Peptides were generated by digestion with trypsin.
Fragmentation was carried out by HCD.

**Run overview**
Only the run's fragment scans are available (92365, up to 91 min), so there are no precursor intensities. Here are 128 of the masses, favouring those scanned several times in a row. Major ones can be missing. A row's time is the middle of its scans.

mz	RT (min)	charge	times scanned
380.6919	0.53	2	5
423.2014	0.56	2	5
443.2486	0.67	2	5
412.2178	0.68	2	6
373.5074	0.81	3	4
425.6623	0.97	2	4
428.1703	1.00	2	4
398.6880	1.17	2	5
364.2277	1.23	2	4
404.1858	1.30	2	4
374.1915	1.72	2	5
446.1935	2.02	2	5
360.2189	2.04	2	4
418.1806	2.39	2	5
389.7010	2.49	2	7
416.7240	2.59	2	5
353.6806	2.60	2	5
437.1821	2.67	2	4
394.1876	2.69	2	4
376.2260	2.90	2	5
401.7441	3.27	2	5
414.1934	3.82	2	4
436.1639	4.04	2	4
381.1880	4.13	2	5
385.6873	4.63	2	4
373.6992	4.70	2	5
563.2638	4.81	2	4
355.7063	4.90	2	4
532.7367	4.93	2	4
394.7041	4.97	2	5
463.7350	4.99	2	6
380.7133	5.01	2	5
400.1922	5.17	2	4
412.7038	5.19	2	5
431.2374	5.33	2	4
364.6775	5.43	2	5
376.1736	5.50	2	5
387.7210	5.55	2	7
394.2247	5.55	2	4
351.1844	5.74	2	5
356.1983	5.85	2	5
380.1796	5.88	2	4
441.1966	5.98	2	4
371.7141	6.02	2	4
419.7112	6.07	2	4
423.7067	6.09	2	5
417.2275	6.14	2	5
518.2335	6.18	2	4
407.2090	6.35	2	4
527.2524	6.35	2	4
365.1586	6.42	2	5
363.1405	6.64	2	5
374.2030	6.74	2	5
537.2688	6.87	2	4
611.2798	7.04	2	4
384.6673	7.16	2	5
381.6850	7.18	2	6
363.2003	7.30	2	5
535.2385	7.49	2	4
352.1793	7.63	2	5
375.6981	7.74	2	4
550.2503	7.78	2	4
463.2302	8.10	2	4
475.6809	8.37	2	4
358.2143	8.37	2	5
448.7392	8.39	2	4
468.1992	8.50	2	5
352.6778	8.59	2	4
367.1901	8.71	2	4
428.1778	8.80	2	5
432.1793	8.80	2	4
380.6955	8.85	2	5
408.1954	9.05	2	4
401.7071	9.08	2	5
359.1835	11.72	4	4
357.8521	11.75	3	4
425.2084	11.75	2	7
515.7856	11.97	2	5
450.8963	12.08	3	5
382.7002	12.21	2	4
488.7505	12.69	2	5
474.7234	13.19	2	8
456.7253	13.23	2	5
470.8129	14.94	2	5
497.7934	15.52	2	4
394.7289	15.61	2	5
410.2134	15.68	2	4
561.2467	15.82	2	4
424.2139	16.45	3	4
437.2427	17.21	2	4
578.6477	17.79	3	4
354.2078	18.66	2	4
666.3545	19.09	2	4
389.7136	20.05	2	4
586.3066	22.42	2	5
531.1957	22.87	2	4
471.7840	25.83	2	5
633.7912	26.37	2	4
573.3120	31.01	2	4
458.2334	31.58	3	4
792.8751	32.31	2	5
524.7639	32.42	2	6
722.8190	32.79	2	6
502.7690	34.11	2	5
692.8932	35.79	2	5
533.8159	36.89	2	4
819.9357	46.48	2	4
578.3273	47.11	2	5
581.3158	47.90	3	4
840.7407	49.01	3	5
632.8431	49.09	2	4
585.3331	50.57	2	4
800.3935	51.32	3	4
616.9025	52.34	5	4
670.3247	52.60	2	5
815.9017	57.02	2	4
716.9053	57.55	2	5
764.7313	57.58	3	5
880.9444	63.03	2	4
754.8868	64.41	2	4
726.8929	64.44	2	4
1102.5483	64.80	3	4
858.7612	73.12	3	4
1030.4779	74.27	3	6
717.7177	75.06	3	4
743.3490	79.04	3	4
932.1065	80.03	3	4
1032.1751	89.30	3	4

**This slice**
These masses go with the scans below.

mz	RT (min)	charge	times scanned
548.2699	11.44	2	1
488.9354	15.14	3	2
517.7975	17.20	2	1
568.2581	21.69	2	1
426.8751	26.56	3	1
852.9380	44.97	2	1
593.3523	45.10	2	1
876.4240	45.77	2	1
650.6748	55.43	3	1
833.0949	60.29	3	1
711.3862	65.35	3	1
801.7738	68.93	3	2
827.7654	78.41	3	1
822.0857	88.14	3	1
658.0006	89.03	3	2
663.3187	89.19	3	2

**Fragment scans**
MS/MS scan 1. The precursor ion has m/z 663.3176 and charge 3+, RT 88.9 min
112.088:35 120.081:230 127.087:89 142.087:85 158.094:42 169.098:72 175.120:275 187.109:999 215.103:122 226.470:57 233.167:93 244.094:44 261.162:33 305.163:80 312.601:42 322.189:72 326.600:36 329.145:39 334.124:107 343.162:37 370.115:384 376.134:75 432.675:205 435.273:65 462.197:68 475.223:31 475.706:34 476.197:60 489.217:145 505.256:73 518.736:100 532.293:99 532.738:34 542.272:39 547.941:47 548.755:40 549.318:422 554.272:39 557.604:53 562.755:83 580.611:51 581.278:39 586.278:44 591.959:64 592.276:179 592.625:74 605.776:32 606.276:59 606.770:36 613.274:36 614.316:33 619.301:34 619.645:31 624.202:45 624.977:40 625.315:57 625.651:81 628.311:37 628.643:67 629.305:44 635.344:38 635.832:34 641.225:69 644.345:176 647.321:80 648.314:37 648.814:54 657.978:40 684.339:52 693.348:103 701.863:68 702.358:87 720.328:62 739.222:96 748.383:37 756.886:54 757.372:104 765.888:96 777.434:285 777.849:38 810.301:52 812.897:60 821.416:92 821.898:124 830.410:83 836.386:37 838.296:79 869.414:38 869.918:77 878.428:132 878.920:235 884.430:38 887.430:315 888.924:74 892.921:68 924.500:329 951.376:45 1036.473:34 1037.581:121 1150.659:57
Top hit: DVNEQDVLLFIDNIFR with a calcium ion in place of two protons (+37.947 Da); the site is not settled 0.90
Matched peaks:
mz,ion
175.120,y1 +R
322.189,y2 +F
435.273,y3 +I
549.318,y4 +N
777.434,y6 +ID
924.500,y7 +F
1037.581,y8 +L
1150.659,y9 +L
830.410,y13^2
887.430,y14^2 +N
591.959,y14^3
624.977,y15^3 +V
215.103,b2 +DV
329.145,b3 +N
624.202,b5 +E[Cation:Ca]Q
739.222,b6 +D
838.296,b7 +V
951.376,b8 +L
158.094,y1-NH3
305.163,y2-NH3
532.293,y4-NH3
647.321,y5-NH3
821.898,y13-NH3^2
878.428,y14-H2O^2
878.920,y14-NH3^2
187.109,a2
810.301,a7
233.167,int LF-CO
244.094,int QD
261.162,int LF
343.162,int QDV
112.088,imm R-NH3
120.081,imm F
625.315,y15^3 iso1
625.651,y15^3 iso2

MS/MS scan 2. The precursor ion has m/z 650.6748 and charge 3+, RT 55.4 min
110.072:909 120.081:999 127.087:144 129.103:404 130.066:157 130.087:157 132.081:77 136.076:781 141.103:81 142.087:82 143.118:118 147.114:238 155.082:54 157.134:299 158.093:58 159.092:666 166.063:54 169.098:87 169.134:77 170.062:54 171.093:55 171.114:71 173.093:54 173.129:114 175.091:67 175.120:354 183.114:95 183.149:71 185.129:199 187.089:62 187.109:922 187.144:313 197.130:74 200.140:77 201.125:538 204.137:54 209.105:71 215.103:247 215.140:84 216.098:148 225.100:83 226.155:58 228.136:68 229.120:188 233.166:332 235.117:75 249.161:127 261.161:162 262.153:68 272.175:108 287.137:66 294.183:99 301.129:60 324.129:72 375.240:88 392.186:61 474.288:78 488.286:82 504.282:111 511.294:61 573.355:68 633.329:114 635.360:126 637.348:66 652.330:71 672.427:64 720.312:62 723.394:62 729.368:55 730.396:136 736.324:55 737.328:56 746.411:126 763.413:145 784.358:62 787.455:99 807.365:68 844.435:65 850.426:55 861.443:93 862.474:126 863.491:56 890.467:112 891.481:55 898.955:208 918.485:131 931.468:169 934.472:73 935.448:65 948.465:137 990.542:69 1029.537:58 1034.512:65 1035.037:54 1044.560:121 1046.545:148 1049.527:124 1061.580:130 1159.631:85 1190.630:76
Top hit: DLYINTAIQMDVVGNRK 0.99
Matched peaks:
mz,ion
147.114,y1 +K
474.288,y4 +GNR
573.355,y5 +V
672.427,y6 +V
787.455,y7 +D
918.485,y8 +M
1046.545,y9 +Q
1159.631,y10 +I
723.394,y13^2 +NTA
861.443,y15^2 +YI
229.120,b2 +DL
392.186,b3 +Y
129.103,y1-H2O
130.087,y1-NH3
1029.537,y9-NH3
201.125,a2
136.076,imm Y

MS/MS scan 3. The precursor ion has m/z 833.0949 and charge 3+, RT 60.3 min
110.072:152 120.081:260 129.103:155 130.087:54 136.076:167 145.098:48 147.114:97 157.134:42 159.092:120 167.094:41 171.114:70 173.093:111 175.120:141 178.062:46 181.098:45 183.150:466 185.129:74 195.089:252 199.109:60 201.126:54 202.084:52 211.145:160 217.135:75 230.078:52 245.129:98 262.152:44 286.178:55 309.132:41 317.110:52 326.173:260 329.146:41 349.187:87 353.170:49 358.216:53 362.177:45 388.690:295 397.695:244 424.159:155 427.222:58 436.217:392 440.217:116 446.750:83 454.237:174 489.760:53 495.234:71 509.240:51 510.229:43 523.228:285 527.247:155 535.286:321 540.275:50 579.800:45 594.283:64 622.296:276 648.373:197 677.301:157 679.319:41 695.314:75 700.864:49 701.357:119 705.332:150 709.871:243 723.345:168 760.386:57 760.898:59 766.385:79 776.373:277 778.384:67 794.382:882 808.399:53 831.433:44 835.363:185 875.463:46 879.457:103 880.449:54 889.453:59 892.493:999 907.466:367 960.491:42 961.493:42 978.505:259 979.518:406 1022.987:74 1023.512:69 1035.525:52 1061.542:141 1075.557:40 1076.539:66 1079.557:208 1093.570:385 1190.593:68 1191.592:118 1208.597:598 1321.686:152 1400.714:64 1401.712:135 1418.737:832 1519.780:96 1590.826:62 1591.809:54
Top hit: GHNDVVTAIATPIDNSPFIVSSSR 0.99
Matched peaks:
mz,ion
175.120,y1 +R
262.152,y2 +S
349.187,y3 +S
436.217,y4 +S
535.286,y5 +V
648.373,y6 +I
892.493,y8 +PF
446.750,y8^2
979.518,y9 +S
1093.570,y10 +N
1208.597,y11 +D
1321.686,y12 +I
1418.737,y13 +P
709.871,y13^2
1519.780,y14 +T
1590.826,y15 +A
195.089,b2 +GH
309.132,b3 +N
424.159,b4 +D
523.228,b5 +V
622.296,b6 +V
723.345,b7 +T
362.177,b7^2
794.382,b8 +A
397.695,b8^2
907.466,b9 +I
454.237,b9^2
978.505,b10 +A
489.760,b10^2
1079.557,b11 +T
540.275,b11^2
875.463,y8-NH3
1075.557,y10-H2O
1076.539,y10-NH3
1190.593,y11-H2O
1400.714,y13-H2O
1401.712,y13-NH3
700.864,y13-H2O^2
701.357,y13-NH3^2
879.457,y17-NH3^2
705.332,b7-H2O
353.170,b7-H2O^2
776.373,b8-H2O
388.690,b8-H2O^2
889.453,b9-H2O
960.491,b10-H2O
1061.542,b11-H2O
579.800,b12-H2O^2
167.094,a2
495.234,a5
766.385,a8
145.098,int TA-CO
157.134,int AI-CO
171.114,int TP-CO
173.093,int TA
181.098,int TP-H2O
183.150,int PI-CO
185.129,int AI
199.109,int TP
201.126,int VT
202.084,int NS
211.145,int PI
217.135,int PF-CO
230.078,int ND
245.129,int PF
286.178,int TAI
317.110,int DNS
326.173,int PID
329.146,int NDV
358.216,int PFI
427.222,int TPID
440.217,int PIDN
527.247,int PIDNS
110.072,imm H
120.081,imm F
961.493,b10-H2O iso1

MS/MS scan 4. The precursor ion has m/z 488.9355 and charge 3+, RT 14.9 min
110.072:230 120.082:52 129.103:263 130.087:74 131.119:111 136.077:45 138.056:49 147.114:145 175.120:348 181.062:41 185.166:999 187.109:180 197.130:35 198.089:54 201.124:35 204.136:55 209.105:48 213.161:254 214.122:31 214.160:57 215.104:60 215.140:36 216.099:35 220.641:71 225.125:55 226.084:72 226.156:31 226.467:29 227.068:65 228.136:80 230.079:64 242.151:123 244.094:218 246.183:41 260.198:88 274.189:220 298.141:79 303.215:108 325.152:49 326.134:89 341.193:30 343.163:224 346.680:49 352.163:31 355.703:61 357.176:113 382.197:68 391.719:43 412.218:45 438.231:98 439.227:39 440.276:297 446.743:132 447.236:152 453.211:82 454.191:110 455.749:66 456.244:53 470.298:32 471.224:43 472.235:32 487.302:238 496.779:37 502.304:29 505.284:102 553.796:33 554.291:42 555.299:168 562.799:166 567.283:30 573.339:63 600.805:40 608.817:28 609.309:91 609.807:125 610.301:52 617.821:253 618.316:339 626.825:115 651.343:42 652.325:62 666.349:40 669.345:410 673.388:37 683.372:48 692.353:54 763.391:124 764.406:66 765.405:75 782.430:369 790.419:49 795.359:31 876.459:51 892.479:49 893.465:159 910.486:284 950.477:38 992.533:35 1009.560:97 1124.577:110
Top hit: VLQDVQLNDHKR 0.99
Matched peaks:
mz,ion
175.120,y1 +R
303.215,y2 +K
440.276,y3 +H
220.641,y3^2
555.299,y4 +D
669.345,y5 +N
782.430,y6 +L
391.719,y6^2
455.749,y7^2 +Q
1009.560,y8 +V
505.284,y8^2
1124.577,y9 +D
562.799,y9^2
626.825,y10^2 +Q
213.161,b2 +VL
456.244,b4 +QD
683.372,b6 +VQ
651.343,y5-H2O
652.325,y5-NH3
765.405,y6-NH3
446.743,y7-H2O^2
447.236,y7-NH3^2
992.533,y8-NH3
553.796,y9-H2O^2
554.291,y9-NH3^2
617.821,y10-H2O^2
618.316,y10-NH3^2
438.231,b4-H2O
439.227,b4-NH3
666.349,b6-NH3
893.465,b8-NH3
185.166,a2
187.109,int DV-CO
215.104,int DV
216.099,int QD-CO
228.136,int VQ
230.079,int ND
242.151,int LQ
244.094,int QD
343.163,int QDV
357.176,int LQD
471.224,int QDVQ
110.072,imm H

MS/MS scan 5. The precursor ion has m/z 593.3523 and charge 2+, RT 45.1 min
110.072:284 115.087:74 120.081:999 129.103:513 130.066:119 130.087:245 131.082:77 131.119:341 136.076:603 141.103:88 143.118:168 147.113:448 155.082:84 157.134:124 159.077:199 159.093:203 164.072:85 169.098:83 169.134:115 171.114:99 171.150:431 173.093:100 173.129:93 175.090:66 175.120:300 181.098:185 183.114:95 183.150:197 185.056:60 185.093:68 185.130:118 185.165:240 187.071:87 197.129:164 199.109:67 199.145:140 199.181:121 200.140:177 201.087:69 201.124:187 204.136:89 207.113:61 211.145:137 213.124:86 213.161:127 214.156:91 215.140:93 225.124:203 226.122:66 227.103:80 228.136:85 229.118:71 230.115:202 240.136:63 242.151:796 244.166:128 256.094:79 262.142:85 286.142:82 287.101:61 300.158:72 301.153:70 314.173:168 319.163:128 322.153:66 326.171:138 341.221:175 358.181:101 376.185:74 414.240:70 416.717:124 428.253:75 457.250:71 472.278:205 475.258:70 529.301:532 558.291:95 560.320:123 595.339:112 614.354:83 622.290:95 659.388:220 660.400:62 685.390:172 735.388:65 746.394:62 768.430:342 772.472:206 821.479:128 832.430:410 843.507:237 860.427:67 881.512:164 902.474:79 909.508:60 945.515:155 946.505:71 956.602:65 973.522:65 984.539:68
Top hit: SAALAIVTLNGR 0.90
Matched peaks:
mz,ion
175.120,y1 +R
560.320,y5
659.388,y6 +V
772.472,y7 +I
843.507,y8 +A
956.602,y9 +L
159.077,b2 +SA
230.115,b3 +A
414.240,b5 +LA
131.082,a2

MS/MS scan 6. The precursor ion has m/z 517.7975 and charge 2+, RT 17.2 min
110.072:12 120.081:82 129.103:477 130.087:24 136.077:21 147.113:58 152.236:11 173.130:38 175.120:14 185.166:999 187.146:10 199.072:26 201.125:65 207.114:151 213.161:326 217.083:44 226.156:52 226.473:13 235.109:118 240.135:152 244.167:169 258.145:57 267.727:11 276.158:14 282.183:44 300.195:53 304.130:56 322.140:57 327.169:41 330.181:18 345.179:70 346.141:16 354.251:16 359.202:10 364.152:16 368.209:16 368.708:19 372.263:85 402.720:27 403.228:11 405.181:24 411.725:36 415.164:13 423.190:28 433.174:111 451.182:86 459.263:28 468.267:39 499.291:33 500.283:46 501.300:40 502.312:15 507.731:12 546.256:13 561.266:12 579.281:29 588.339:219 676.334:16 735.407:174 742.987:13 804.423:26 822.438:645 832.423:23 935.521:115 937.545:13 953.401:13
Top hit: VLSFSEKPK 0.99
Matched peaks:
mz,ion
147.113,y1 +K
244.167,y2 +P
372.263,y3 +K
501.300,y4 +E
588.339,y5 +S
735.407,y6 +F
368.209,y6^2
822.438,y7 +S
411.725,y7^2
935.521,y8 +L
468.267,y8^2
213.161,b2 +VL
300.195,b3 +S
129.103,y1-H2O
130.087,y1-NH3
226.156,y2-H2O
354.251,y3-H2O
359.202,y6-H2O^2
804.423,y7-H2O
402.720,y7-H2O^2
459.263,y8-H2O^2
282.183,b3-H2O
185.166,a2
173.130,int LS-CO
199.072,int SE-H2O
201.125,int LS
207.114,int SF-CO
217.083,int SE
235.109,int SF
240.135,int EK-H2O
258.145,int EK
304.130,int SFS-H2O
322.140,int SFS
327.169,int SEK-H2O
345.179,int SEK
346.141,int FSE-H2O
364.152,int FSE
451.182,int SFSE
120.081,imm F

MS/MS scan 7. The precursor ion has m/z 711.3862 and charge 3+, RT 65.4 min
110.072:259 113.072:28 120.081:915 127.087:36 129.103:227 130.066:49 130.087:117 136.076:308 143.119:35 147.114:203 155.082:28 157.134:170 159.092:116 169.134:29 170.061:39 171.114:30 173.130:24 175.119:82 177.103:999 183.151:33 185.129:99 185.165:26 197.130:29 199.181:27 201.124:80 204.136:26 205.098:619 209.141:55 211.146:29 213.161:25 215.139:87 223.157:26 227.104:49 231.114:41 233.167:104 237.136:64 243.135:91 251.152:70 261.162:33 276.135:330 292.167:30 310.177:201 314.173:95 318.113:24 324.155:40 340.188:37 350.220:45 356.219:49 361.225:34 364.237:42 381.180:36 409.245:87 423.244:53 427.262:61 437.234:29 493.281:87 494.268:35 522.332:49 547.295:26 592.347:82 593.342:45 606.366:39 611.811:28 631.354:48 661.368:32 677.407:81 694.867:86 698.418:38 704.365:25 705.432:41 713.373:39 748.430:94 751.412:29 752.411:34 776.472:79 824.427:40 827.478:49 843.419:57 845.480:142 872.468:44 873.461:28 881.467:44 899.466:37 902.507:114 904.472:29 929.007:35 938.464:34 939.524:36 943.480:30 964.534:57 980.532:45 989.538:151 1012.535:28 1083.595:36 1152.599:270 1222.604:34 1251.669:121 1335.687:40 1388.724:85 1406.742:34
Top hit: GFAIEILHVYSGPPEIVYK 0.99
Matched peaks:
mz,ion
147.114,y1 +K
310.177,y2 +Y
409.245,y3 +V
522.332,y4 +I
748.430,y6 +PE
845.480,y7 +P
423.244,y7^2
902.507,y8 +G
989.538,y9 +S
1152.599,y10 +Y
1251.669,y11 +V
1388.724,y12 +H
694.867,y12^2
751.412,y13^2 +L
872.468,y15^2 +EI
929.007,y16^2 +I
964.534,y17^2 +A
205.098,b2 +GF
276.135,b3 +A
631.354,b6 +IEI
129.103,y1-H2O
130.087,y1-NH3
292.167,y2-H2O
827.478,y7-H2O
177.103,a2
127.087,int GP-CO
155.082,int GP
157.134,int AI-CO
185.129,int AI
185.165,int IV-CO
209.141,int HV-CO
213.161,int IV
215.139,int IE-CO
223.157,int LH-CO
227.104,int PE
237.136,int HV
243.135,int IE
251.152,int LH
314.173,int AIE
324.155,int PPE
340.188,int PEI
350.220,int LHV
356.219,int IEI
364.237,int ILH
381.180,int GPPE
493.281,int EILH
110.072,imm H
120.081,imm F
136.076,imm Y

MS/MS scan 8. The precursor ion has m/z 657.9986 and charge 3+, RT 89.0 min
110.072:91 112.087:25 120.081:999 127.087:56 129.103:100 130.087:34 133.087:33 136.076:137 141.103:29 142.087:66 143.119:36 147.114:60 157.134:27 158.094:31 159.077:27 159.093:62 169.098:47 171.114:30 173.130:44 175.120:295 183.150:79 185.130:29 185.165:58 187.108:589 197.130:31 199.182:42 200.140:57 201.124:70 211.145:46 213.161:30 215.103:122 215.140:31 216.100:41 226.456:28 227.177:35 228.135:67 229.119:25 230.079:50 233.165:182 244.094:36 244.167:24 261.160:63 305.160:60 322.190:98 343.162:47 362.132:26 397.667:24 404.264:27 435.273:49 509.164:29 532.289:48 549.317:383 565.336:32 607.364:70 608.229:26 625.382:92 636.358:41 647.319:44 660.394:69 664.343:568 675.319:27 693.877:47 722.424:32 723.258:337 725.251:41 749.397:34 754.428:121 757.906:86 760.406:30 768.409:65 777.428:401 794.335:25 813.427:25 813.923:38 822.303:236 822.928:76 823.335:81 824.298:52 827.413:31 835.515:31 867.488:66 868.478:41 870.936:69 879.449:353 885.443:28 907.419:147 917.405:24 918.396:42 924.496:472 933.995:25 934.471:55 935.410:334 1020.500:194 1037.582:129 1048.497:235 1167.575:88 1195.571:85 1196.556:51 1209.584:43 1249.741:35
Against scan 1, this peptide measures about 15.96 Da lighter. Recurring here: scan 1's b2, y1, y2, y3, y4, y6, y7 and y8. Moved by the same mass, divided by the ion's charge: scan 1's b6 to 723.258, b8 to 935.410, y14^2 to 879.449.
Top hit: DVNEQDVLLFIDNIFR with a sodium ion in place of a proton (+21.982 Da) (unlocalised) 0.90
Matched peaks:
mz,ion
175.120,y1 +R
322.190,y2 +F
435.273,y3 +I
549.317,y4 +N
664.343,y5 +D
777.428,y6 +I
924.496,y7 +F
1037.582,y8 +L
1249.741,y10 +VL
693.877,y11^2 +D[Cation:Na]
757.906,y12^2 +Q
879.449,y14^2 +NE
215.103,b2 +DV
723.258,b6
935.410,b8 +VL
1048.497,b9 +L
1195.571,b10 +F
158.094,y1-NH3
305.160,y2-NH3
532.289,y4-NH3
647.319,y5-NH3
760.406,y6-NH3
749.397,y12-NH3^2
813.427,y13-H2O^2
870.936,y14-NH3^2
917.405,b8-H2O
187.108,a2
907.419,a8
1020.500,a9
1167.575,a10
185.165,int VL-CO
199.182,int LL-CO
200.140,int NI-CO
201.124,int ID-CO
213.161,int VL
216.100,int NE-CO
227.177,int LL
228.135,int NI
229.119,int ID
230.079,int DN
233.165,int LF-CO
244.094,int NE
261.160,int LF
343.162,int VNE
509.164,int NEQD[Cation:Na]
112.087,imm R-NH3
120.081,imm F
813.923,y13-H2O^2 iso1

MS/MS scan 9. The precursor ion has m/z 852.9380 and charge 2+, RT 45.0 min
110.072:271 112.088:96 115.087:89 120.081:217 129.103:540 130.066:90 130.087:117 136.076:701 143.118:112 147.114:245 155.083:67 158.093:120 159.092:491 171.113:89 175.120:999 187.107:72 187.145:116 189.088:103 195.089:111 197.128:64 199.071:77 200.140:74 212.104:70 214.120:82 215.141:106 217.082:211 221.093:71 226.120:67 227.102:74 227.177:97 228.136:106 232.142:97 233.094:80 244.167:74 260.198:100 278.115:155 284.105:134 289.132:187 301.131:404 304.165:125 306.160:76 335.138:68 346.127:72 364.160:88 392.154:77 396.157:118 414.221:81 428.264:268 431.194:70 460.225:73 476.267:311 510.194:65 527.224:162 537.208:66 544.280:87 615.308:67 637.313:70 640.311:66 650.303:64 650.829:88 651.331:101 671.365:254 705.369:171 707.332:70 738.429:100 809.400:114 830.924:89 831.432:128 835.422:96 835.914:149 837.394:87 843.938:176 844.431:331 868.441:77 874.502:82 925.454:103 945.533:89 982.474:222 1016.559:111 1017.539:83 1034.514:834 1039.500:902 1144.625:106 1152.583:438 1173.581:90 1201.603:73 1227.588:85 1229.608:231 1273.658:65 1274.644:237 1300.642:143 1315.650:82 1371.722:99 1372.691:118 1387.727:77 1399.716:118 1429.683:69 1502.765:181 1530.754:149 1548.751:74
Top hit: WNITRPQGFEAVMR 0.99
Matched peaks:
mz,ion
175.120,y1 +R
306.160,y2 +M
476.267,y4 +AV
809.400,y7 +GFE
1034.514,y9 +PQ
301.131,b2 +WN
671.365,b5 +ITR
1229.608,b10
615.308,b10^2
1300.642,b11 +A
650.829,b11^2
1399.716,b12 +V
1530.754,b13 +M
158.093,y1-NH3
289.132,y2-NH3
460.225,y8-H2O^2
1173.581,y10-NH3
1273.658,y11-H2O
1274.644,y11-NH3
1387.727,y12-NH3
284.105,b2-NH3
1371.722,a12
1502.765,a13
843.938,precursor-H2O^2
844.431,precursor-NH3^2
431.194,int EAVM
112.088,imm R-NH3
120.081,imm F
159.092,imm W
651.331,b11^2 iso1

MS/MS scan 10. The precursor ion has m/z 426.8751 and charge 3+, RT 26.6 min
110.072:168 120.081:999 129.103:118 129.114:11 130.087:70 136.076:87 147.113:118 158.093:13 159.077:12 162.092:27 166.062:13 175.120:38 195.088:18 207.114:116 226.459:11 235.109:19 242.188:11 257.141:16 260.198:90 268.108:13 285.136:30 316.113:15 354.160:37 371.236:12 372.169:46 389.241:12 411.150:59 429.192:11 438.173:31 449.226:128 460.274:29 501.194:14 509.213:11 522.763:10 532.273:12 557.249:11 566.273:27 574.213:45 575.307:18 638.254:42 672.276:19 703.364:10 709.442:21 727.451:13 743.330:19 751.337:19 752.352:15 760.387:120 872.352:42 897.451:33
Top hit: FSFHGQDAELK 0.99
Matched peaks:
mz,ion
147.113,y1 +K
260.198,y2 +L
389.241,y3 +E
460.274,y4 +A
575.307,y5 +D
703.364,y6 +Q
760.387,y7 +G
897.451,y8 +H
449.226,y8^2
522.763,y9^2 +F
566.273,y10^2 +S
235.109,b2 +FS
129.103,y1-H2O
130.087,y1-NH3
242.188,y2-H2O
207.114,a2
195.088,int HG
257.141,int FH-CO
285.136,int FH
316.113,int DAE
354.160,int SFH-H2O
372.169,int SFH
429.192,int SFHG
438.173,int HGQD
110.072,imm H
120.081,imm F

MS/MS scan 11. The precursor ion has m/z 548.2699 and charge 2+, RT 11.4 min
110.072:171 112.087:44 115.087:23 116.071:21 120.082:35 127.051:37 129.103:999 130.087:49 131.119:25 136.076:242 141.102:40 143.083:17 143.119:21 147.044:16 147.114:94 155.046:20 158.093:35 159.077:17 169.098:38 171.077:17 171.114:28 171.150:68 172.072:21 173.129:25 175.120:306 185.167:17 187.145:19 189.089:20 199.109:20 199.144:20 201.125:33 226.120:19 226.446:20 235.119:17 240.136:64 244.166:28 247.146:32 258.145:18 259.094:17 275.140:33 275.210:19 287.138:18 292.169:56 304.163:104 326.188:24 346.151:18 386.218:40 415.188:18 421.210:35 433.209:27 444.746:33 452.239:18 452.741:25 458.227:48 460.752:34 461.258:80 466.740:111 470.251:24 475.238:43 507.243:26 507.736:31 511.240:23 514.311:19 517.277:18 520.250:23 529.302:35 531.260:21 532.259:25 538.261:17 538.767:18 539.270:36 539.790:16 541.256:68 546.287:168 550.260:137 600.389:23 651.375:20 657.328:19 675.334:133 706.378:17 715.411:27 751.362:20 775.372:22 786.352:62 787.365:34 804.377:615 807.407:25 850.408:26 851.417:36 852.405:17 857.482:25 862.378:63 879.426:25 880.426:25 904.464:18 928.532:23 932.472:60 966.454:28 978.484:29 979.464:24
Top hit: YKEELEER 0.99
Matched peaks:
mz,ion
175.120,y1 +R
304.163,y2 +E
433.209,y3 +E
546.287,y4 +L
675.334,y5 +E
804.377,y6 +E
932.472,y7 +K
466.740,y7^2
292.169,b2 +YK
421.210,b3 +E
158.093,y1-NH3
287.138,y2-NH3
657.328,y5-H2O
458.227,y7-NH3^2
275.140,b2-NH3
539.270,precursor-H2O^2
112.087,imm R-NH3
136.076,imm Y

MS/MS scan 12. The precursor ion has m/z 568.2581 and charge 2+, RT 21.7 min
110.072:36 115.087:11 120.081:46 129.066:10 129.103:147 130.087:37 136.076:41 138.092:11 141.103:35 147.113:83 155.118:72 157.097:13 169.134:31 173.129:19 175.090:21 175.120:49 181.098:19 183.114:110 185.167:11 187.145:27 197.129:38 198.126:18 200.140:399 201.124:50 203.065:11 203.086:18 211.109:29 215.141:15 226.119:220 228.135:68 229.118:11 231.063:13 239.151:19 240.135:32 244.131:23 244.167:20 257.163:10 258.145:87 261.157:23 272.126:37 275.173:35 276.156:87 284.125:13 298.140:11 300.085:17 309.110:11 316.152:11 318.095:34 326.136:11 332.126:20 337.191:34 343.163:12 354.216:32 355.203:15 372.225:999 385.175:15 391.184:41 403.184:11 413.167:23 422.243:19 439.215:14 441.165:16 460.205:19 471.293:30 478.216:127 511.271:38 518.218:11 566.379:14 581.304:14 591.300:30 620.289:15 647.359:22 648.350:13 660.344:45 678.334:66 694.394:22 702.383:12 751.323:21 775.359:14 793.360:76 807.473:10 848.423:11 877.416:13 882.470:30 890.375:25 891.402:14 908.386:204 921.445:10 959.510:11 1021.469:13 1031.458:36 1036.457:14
Top hit: NLDDSISDEK 0.99
Matched peaks:
mz,ion
147.113,y1 +K
276.156,y2 +E
391.184,y3 +D
478.216,y4 +S
591.300,y5 +I
678.334,y6 +S
793.360,y7 +D
908.386,y8 +D
1021.469,y9 +L
228.135,b2 +NL
343.163,b3 +D
129.103,y1-H2O
130.087,y1-NH3
258.145,y2-H2O
460.205,y4-H2O
890.375,y8-H2O
211.109,b2-NH3
326.136,b3-NH3
441.165,b4-NH3
200.140,a2
298.140,int DSI-H2O
300.085,int DDS-H2O
316.152,int DSI
318.095,int DDS
403.184,int DSIS

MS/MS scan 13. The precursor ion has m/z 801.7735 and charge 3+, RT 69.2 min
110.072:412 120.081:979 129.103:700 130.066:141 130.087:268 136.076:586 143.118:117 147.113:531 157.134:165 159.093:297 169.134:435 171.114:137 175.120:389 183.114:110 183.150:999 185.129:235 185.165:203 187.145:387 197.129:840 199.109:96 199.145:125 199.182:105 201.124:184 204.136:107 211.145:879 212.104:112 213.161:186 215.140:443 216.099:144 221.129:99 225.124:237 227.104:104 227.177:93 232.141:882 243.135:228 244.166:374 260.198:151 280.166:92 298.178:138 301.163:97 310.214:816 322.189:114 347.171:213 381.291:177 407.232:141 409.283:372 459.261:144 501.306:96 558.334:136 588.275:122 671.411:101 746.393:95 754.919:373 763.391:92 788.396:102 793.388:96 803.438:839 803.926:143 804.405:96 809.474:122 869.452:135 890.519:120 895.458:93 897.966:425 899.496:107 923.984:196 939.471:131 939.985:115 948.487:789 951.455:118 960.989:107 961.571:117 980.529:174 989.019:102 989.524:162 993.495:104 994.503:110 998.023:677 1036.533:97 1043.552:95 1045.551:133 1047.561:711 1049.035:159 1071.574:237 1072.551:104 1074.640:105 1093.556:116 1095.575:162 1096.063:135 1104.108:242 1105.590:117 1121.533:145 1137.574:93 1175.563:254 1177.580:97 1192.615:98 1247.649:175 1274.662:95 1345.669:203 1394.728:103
Top hit: VPIVVTGNDFSTLYAPLIRDGR 0.90
Matched peaks:
mz,ion
175.120,y1 +R
232.141,y2 +G
347.171,y3 +D
754.919,y13^2
869.452,y15^2 +ND
897.966,y16^2 +G
948.487,y17^2 +T
998.023,y18^2 +V
1047.561,y19^2 +V
1104.108,y20^2 +I
197.129,b2 +VP
310.214,b3 +I
409.283,b4 +V
243.135,y4-H2O^2
809.474,y7-NH3
803.926,y14-NH3^2
939.985,y17-NH3^2
989.019,y18-H2O^2
169.134,a2
381.291,a4
183.114,int VT-H2O
183.150,int PI-CO
185.165,int IV-CO
187.145,int TL-CO
199.145,int VV
199.182,int LI-CO
201.124,int VT
211.145,int PI
213.161,int IV
215.140,int TL
227.177,int LI
120.081,imm F
136.076,imm Y
989.524,y18-H2O^2 iso1

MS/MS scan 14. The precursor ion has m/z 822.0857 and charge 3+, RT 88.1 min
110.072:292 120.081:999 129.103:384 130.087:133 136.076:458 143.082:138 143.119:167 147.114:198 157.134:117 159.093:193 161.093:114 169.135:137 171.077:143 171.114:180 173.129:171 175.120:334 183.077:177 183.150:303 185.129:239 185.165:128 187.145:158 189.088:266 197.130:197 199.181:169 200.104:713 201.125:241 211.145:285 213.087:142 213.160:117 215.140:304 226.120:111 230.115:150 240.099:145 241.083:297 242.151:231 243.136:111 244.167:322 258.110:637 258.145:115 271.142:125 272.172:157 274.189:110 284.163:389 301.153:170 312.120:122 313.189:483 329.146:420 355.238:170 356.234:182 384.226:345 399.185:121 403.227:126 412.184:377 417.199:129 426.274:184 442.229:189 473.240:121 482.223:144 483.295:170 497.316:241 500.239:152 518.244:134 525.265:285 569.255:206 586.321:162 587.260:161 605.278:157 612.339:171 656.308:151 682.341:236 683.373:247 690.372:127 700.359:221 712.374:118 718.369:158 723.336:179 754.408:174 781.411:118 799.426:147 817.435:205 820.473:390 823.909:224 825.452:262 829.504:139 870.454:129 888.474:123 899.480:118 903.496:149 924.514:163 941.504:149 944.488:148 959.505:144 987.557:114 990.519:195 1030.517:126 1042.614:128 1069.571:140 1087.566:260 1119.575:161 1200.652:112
Top hit: QTAQ[Ammonia-loss]LMYQTALLESGFLLNDPK 0.35; or QTAQLMYQ[Ammonia-loss]TALLESGFLLNDPK 0.20; or TQAQ[Ammonia-loss]LMYQTALLESGFLLNDPK 0.10
Matched peaks (top candidate):
mz,ion
147.114,y1 +K
244.167,y2 +P
473.240,y4 +ND
586.321,y5 +L
903.496,y8 +GFL
990.519,y9 +S
1119.575,y10 +E
230.115,b2 +QT
301.153,b3 +A
412.184,b4 +Q[Ammonia-loss]
525.265,b5 +L
656.308,b6 +M
129.103,y1-H2O
130.087,y1-NH3
213.087,b2-NH3
120.081,imm F
136.076,imm Y

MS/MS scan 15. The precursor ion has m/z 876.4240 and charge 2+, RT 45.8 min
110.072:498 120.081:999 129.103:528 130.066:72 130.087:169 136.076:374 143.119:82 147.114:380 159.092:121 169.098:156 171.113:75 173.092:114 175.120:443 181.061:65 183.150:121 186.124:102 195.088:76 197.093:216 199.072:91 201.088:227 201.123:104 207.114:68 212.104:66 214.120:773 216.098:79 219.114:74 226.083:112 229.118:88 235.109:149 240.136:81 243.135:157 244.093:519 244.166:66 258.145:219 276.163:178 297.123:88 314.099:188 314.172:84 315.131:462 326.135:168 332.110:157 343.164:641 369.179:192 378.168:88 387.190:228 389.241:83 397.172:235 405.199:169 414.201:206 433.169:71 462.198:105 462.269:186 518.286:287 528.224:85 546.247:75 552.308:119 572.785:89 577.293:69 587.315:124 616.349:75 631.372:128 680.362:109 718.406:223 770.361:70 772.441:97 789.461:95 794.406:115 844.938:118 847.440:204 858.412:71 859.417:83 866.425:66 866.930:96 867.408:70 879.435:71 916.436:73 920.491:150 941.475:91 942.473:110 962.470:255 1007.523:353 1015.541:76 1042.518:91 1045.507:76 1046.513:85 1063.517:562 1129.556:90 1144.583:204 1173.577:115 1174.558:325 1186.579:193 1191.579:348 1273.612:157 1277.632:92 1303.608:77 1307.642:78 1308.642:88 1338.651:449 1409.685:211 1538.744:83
Top hit: VNEAFQTDESLLEEK 0.99
Matched peaks:
mz,ion
147.114,y1 +K
405.199,y3 +EE
518.286,y4 +L
631.372,y5 +L
718.406,y6 +S
847.440,y7 +E
962.470,y8 +D
1063.517,y9 +T
1191.579,y10 +Q
1338.651,y11 +F
1409.685,y12 +A
1538.744,y13 +E
214.120,b2 +VN
343.164,b3 +E
414.201,b4 +A
129.103,y1-H2O
130.087,y1-NH3
258.145,y2-H2O
387.190,y3-H2O
1045.507,y9-H2O
1173.577,y10-H2O
1174.558,y10-NH3
197.093,b2-NH3
326.135,b3-NH3
397.172,b4-NH3
186.124,a2
867.408,precursor-H2O^2
173.092,int EA-CO
201.088,int EA
201.123,int SL
216.098,int NE-CO
219.114,int AF
226.083,int NE-H2O
243.135,int LE
244.093,int NE
297.123,int NEA-H2O
314.099,int DES-H2O
315.131,int NEA
332.110,int DES
462.198,int NEAF
120.081,imm F
1046.513,y9-H2O iso1

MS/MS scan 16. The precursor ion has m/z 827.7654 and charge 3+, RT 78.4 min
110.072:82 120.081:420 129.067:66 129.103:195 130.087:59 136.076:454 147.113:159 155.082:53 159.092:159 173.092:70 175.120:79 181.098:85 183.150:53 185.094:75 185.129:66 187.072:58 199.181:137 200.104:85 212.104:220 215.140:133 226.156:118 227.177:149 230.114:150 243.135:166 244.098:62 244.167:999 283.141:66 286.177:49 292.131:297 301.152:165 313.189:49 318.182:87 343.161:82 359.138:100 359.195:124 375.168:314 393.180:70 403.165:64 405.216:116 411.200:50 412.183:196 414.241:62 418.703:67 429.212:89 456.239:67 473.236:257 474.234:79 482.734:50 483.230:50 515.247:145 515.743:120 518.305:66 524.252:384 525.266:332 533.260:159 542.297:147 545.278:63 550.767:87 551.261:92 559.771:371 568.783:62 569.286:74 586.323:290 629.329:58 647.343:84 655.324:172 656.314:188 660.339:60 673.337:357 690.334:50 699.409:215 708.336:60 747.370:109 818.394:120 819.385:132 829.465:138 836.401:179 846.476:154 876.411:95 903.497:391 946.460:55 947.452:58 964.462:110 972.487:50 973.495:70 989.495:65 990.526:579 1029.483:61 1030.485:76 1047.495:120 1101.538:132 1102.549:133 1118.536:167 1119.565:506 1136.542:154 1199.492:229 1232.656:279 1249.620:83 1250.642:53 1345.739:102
Top hit: QTAQLMYQTALLESGFLLNDPK 0.99
Matched peaks:
mz,ion
147.113,y1 +K
244.167,y2 +P
359.195,y3 +D
473.236,y4 +N
586.323,y5 +L
699.409,y6 +L
846.476,y7 +F
903.497,y8 +G
990.526,y9 +S
1119.565,y10 +E
1232.656,y11 +L
1345.739,y12 +L
230.114,b2 +QT
301.152,b3 +A
429.212,b4 +Q
542.297,b5 +L
673.337,b6 +M
836.401,b7 +Y
964.462,b8 +Q
1136.542,b10 +TA
1249.620,b11 +L
129.103,y1-H2O
130.087,y1-NH3
226.156,y2-H2O
973.495,y9-NH3
1102.549,y10-NH3
212.104,b2-H2O
283.141,b3-H2O
411.200,b4-H2O
412.183,b4-NH3
525.266,b5-NH3
655.324,b6-H2O
656.314,b6-NH3
818.394,b7-H2O
1047.495,b9-H2O
1118.536,b10-H2O
155.082,int TA-H2O
173.092,int TA
185.129,int AL
199.181,int LL-CO
200.104,int AQ
215.140,int LE-CO
227.177,int LL
243.135,int LE
286.177,int TAL
292.131,int YQ
313.189,int AQL
318.182,int GFL
343.161,int LND
375.168,int YQT-H2O
393.180,int YQT
405.216,int SGFL
120.081,imm F
136.076,imm Y

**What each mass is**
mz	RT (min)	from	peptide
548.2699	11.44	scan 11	YKEELEER
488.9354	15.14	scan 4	VLQDVQLNDHKR
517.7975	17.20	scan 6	VLSFSEKPK
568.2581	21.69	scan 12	NLDDSISDEK
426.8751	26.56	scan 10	FSFHGQDAELK
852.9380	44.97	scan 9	WNITRPQGFEAVMR
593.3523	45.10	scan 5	SAALAIVTLNGR
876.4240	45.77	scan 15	VNEAFQTDESLLEEK
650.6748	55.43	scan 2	DLYINTAIQMDVVGNRK
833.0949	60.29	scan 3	GHNDVVTAIATPIDNSPFIVSSSR
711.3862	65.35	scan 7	GFAIEILHVYSGPPEIVYK
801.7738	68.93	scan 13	VPIVVTGNDFSTLYAPLIRDGR
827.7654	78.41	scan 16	QTAQLMYQTALLESGFLLNDPK
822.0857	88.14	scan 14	QTAQ[Ammonia-loss]LMYQTALLESGFLLNDPK (only a guess)
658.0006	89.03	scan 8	DVNEQDVLLFIDNIFR and a sodium ion in place of a proton (+21.982 Da), position not fixed by the fragments
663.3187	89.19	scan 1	DVNEQDVLLFIDNIFR + a calcium ion in place of two protons (+37.947 Da) (site open)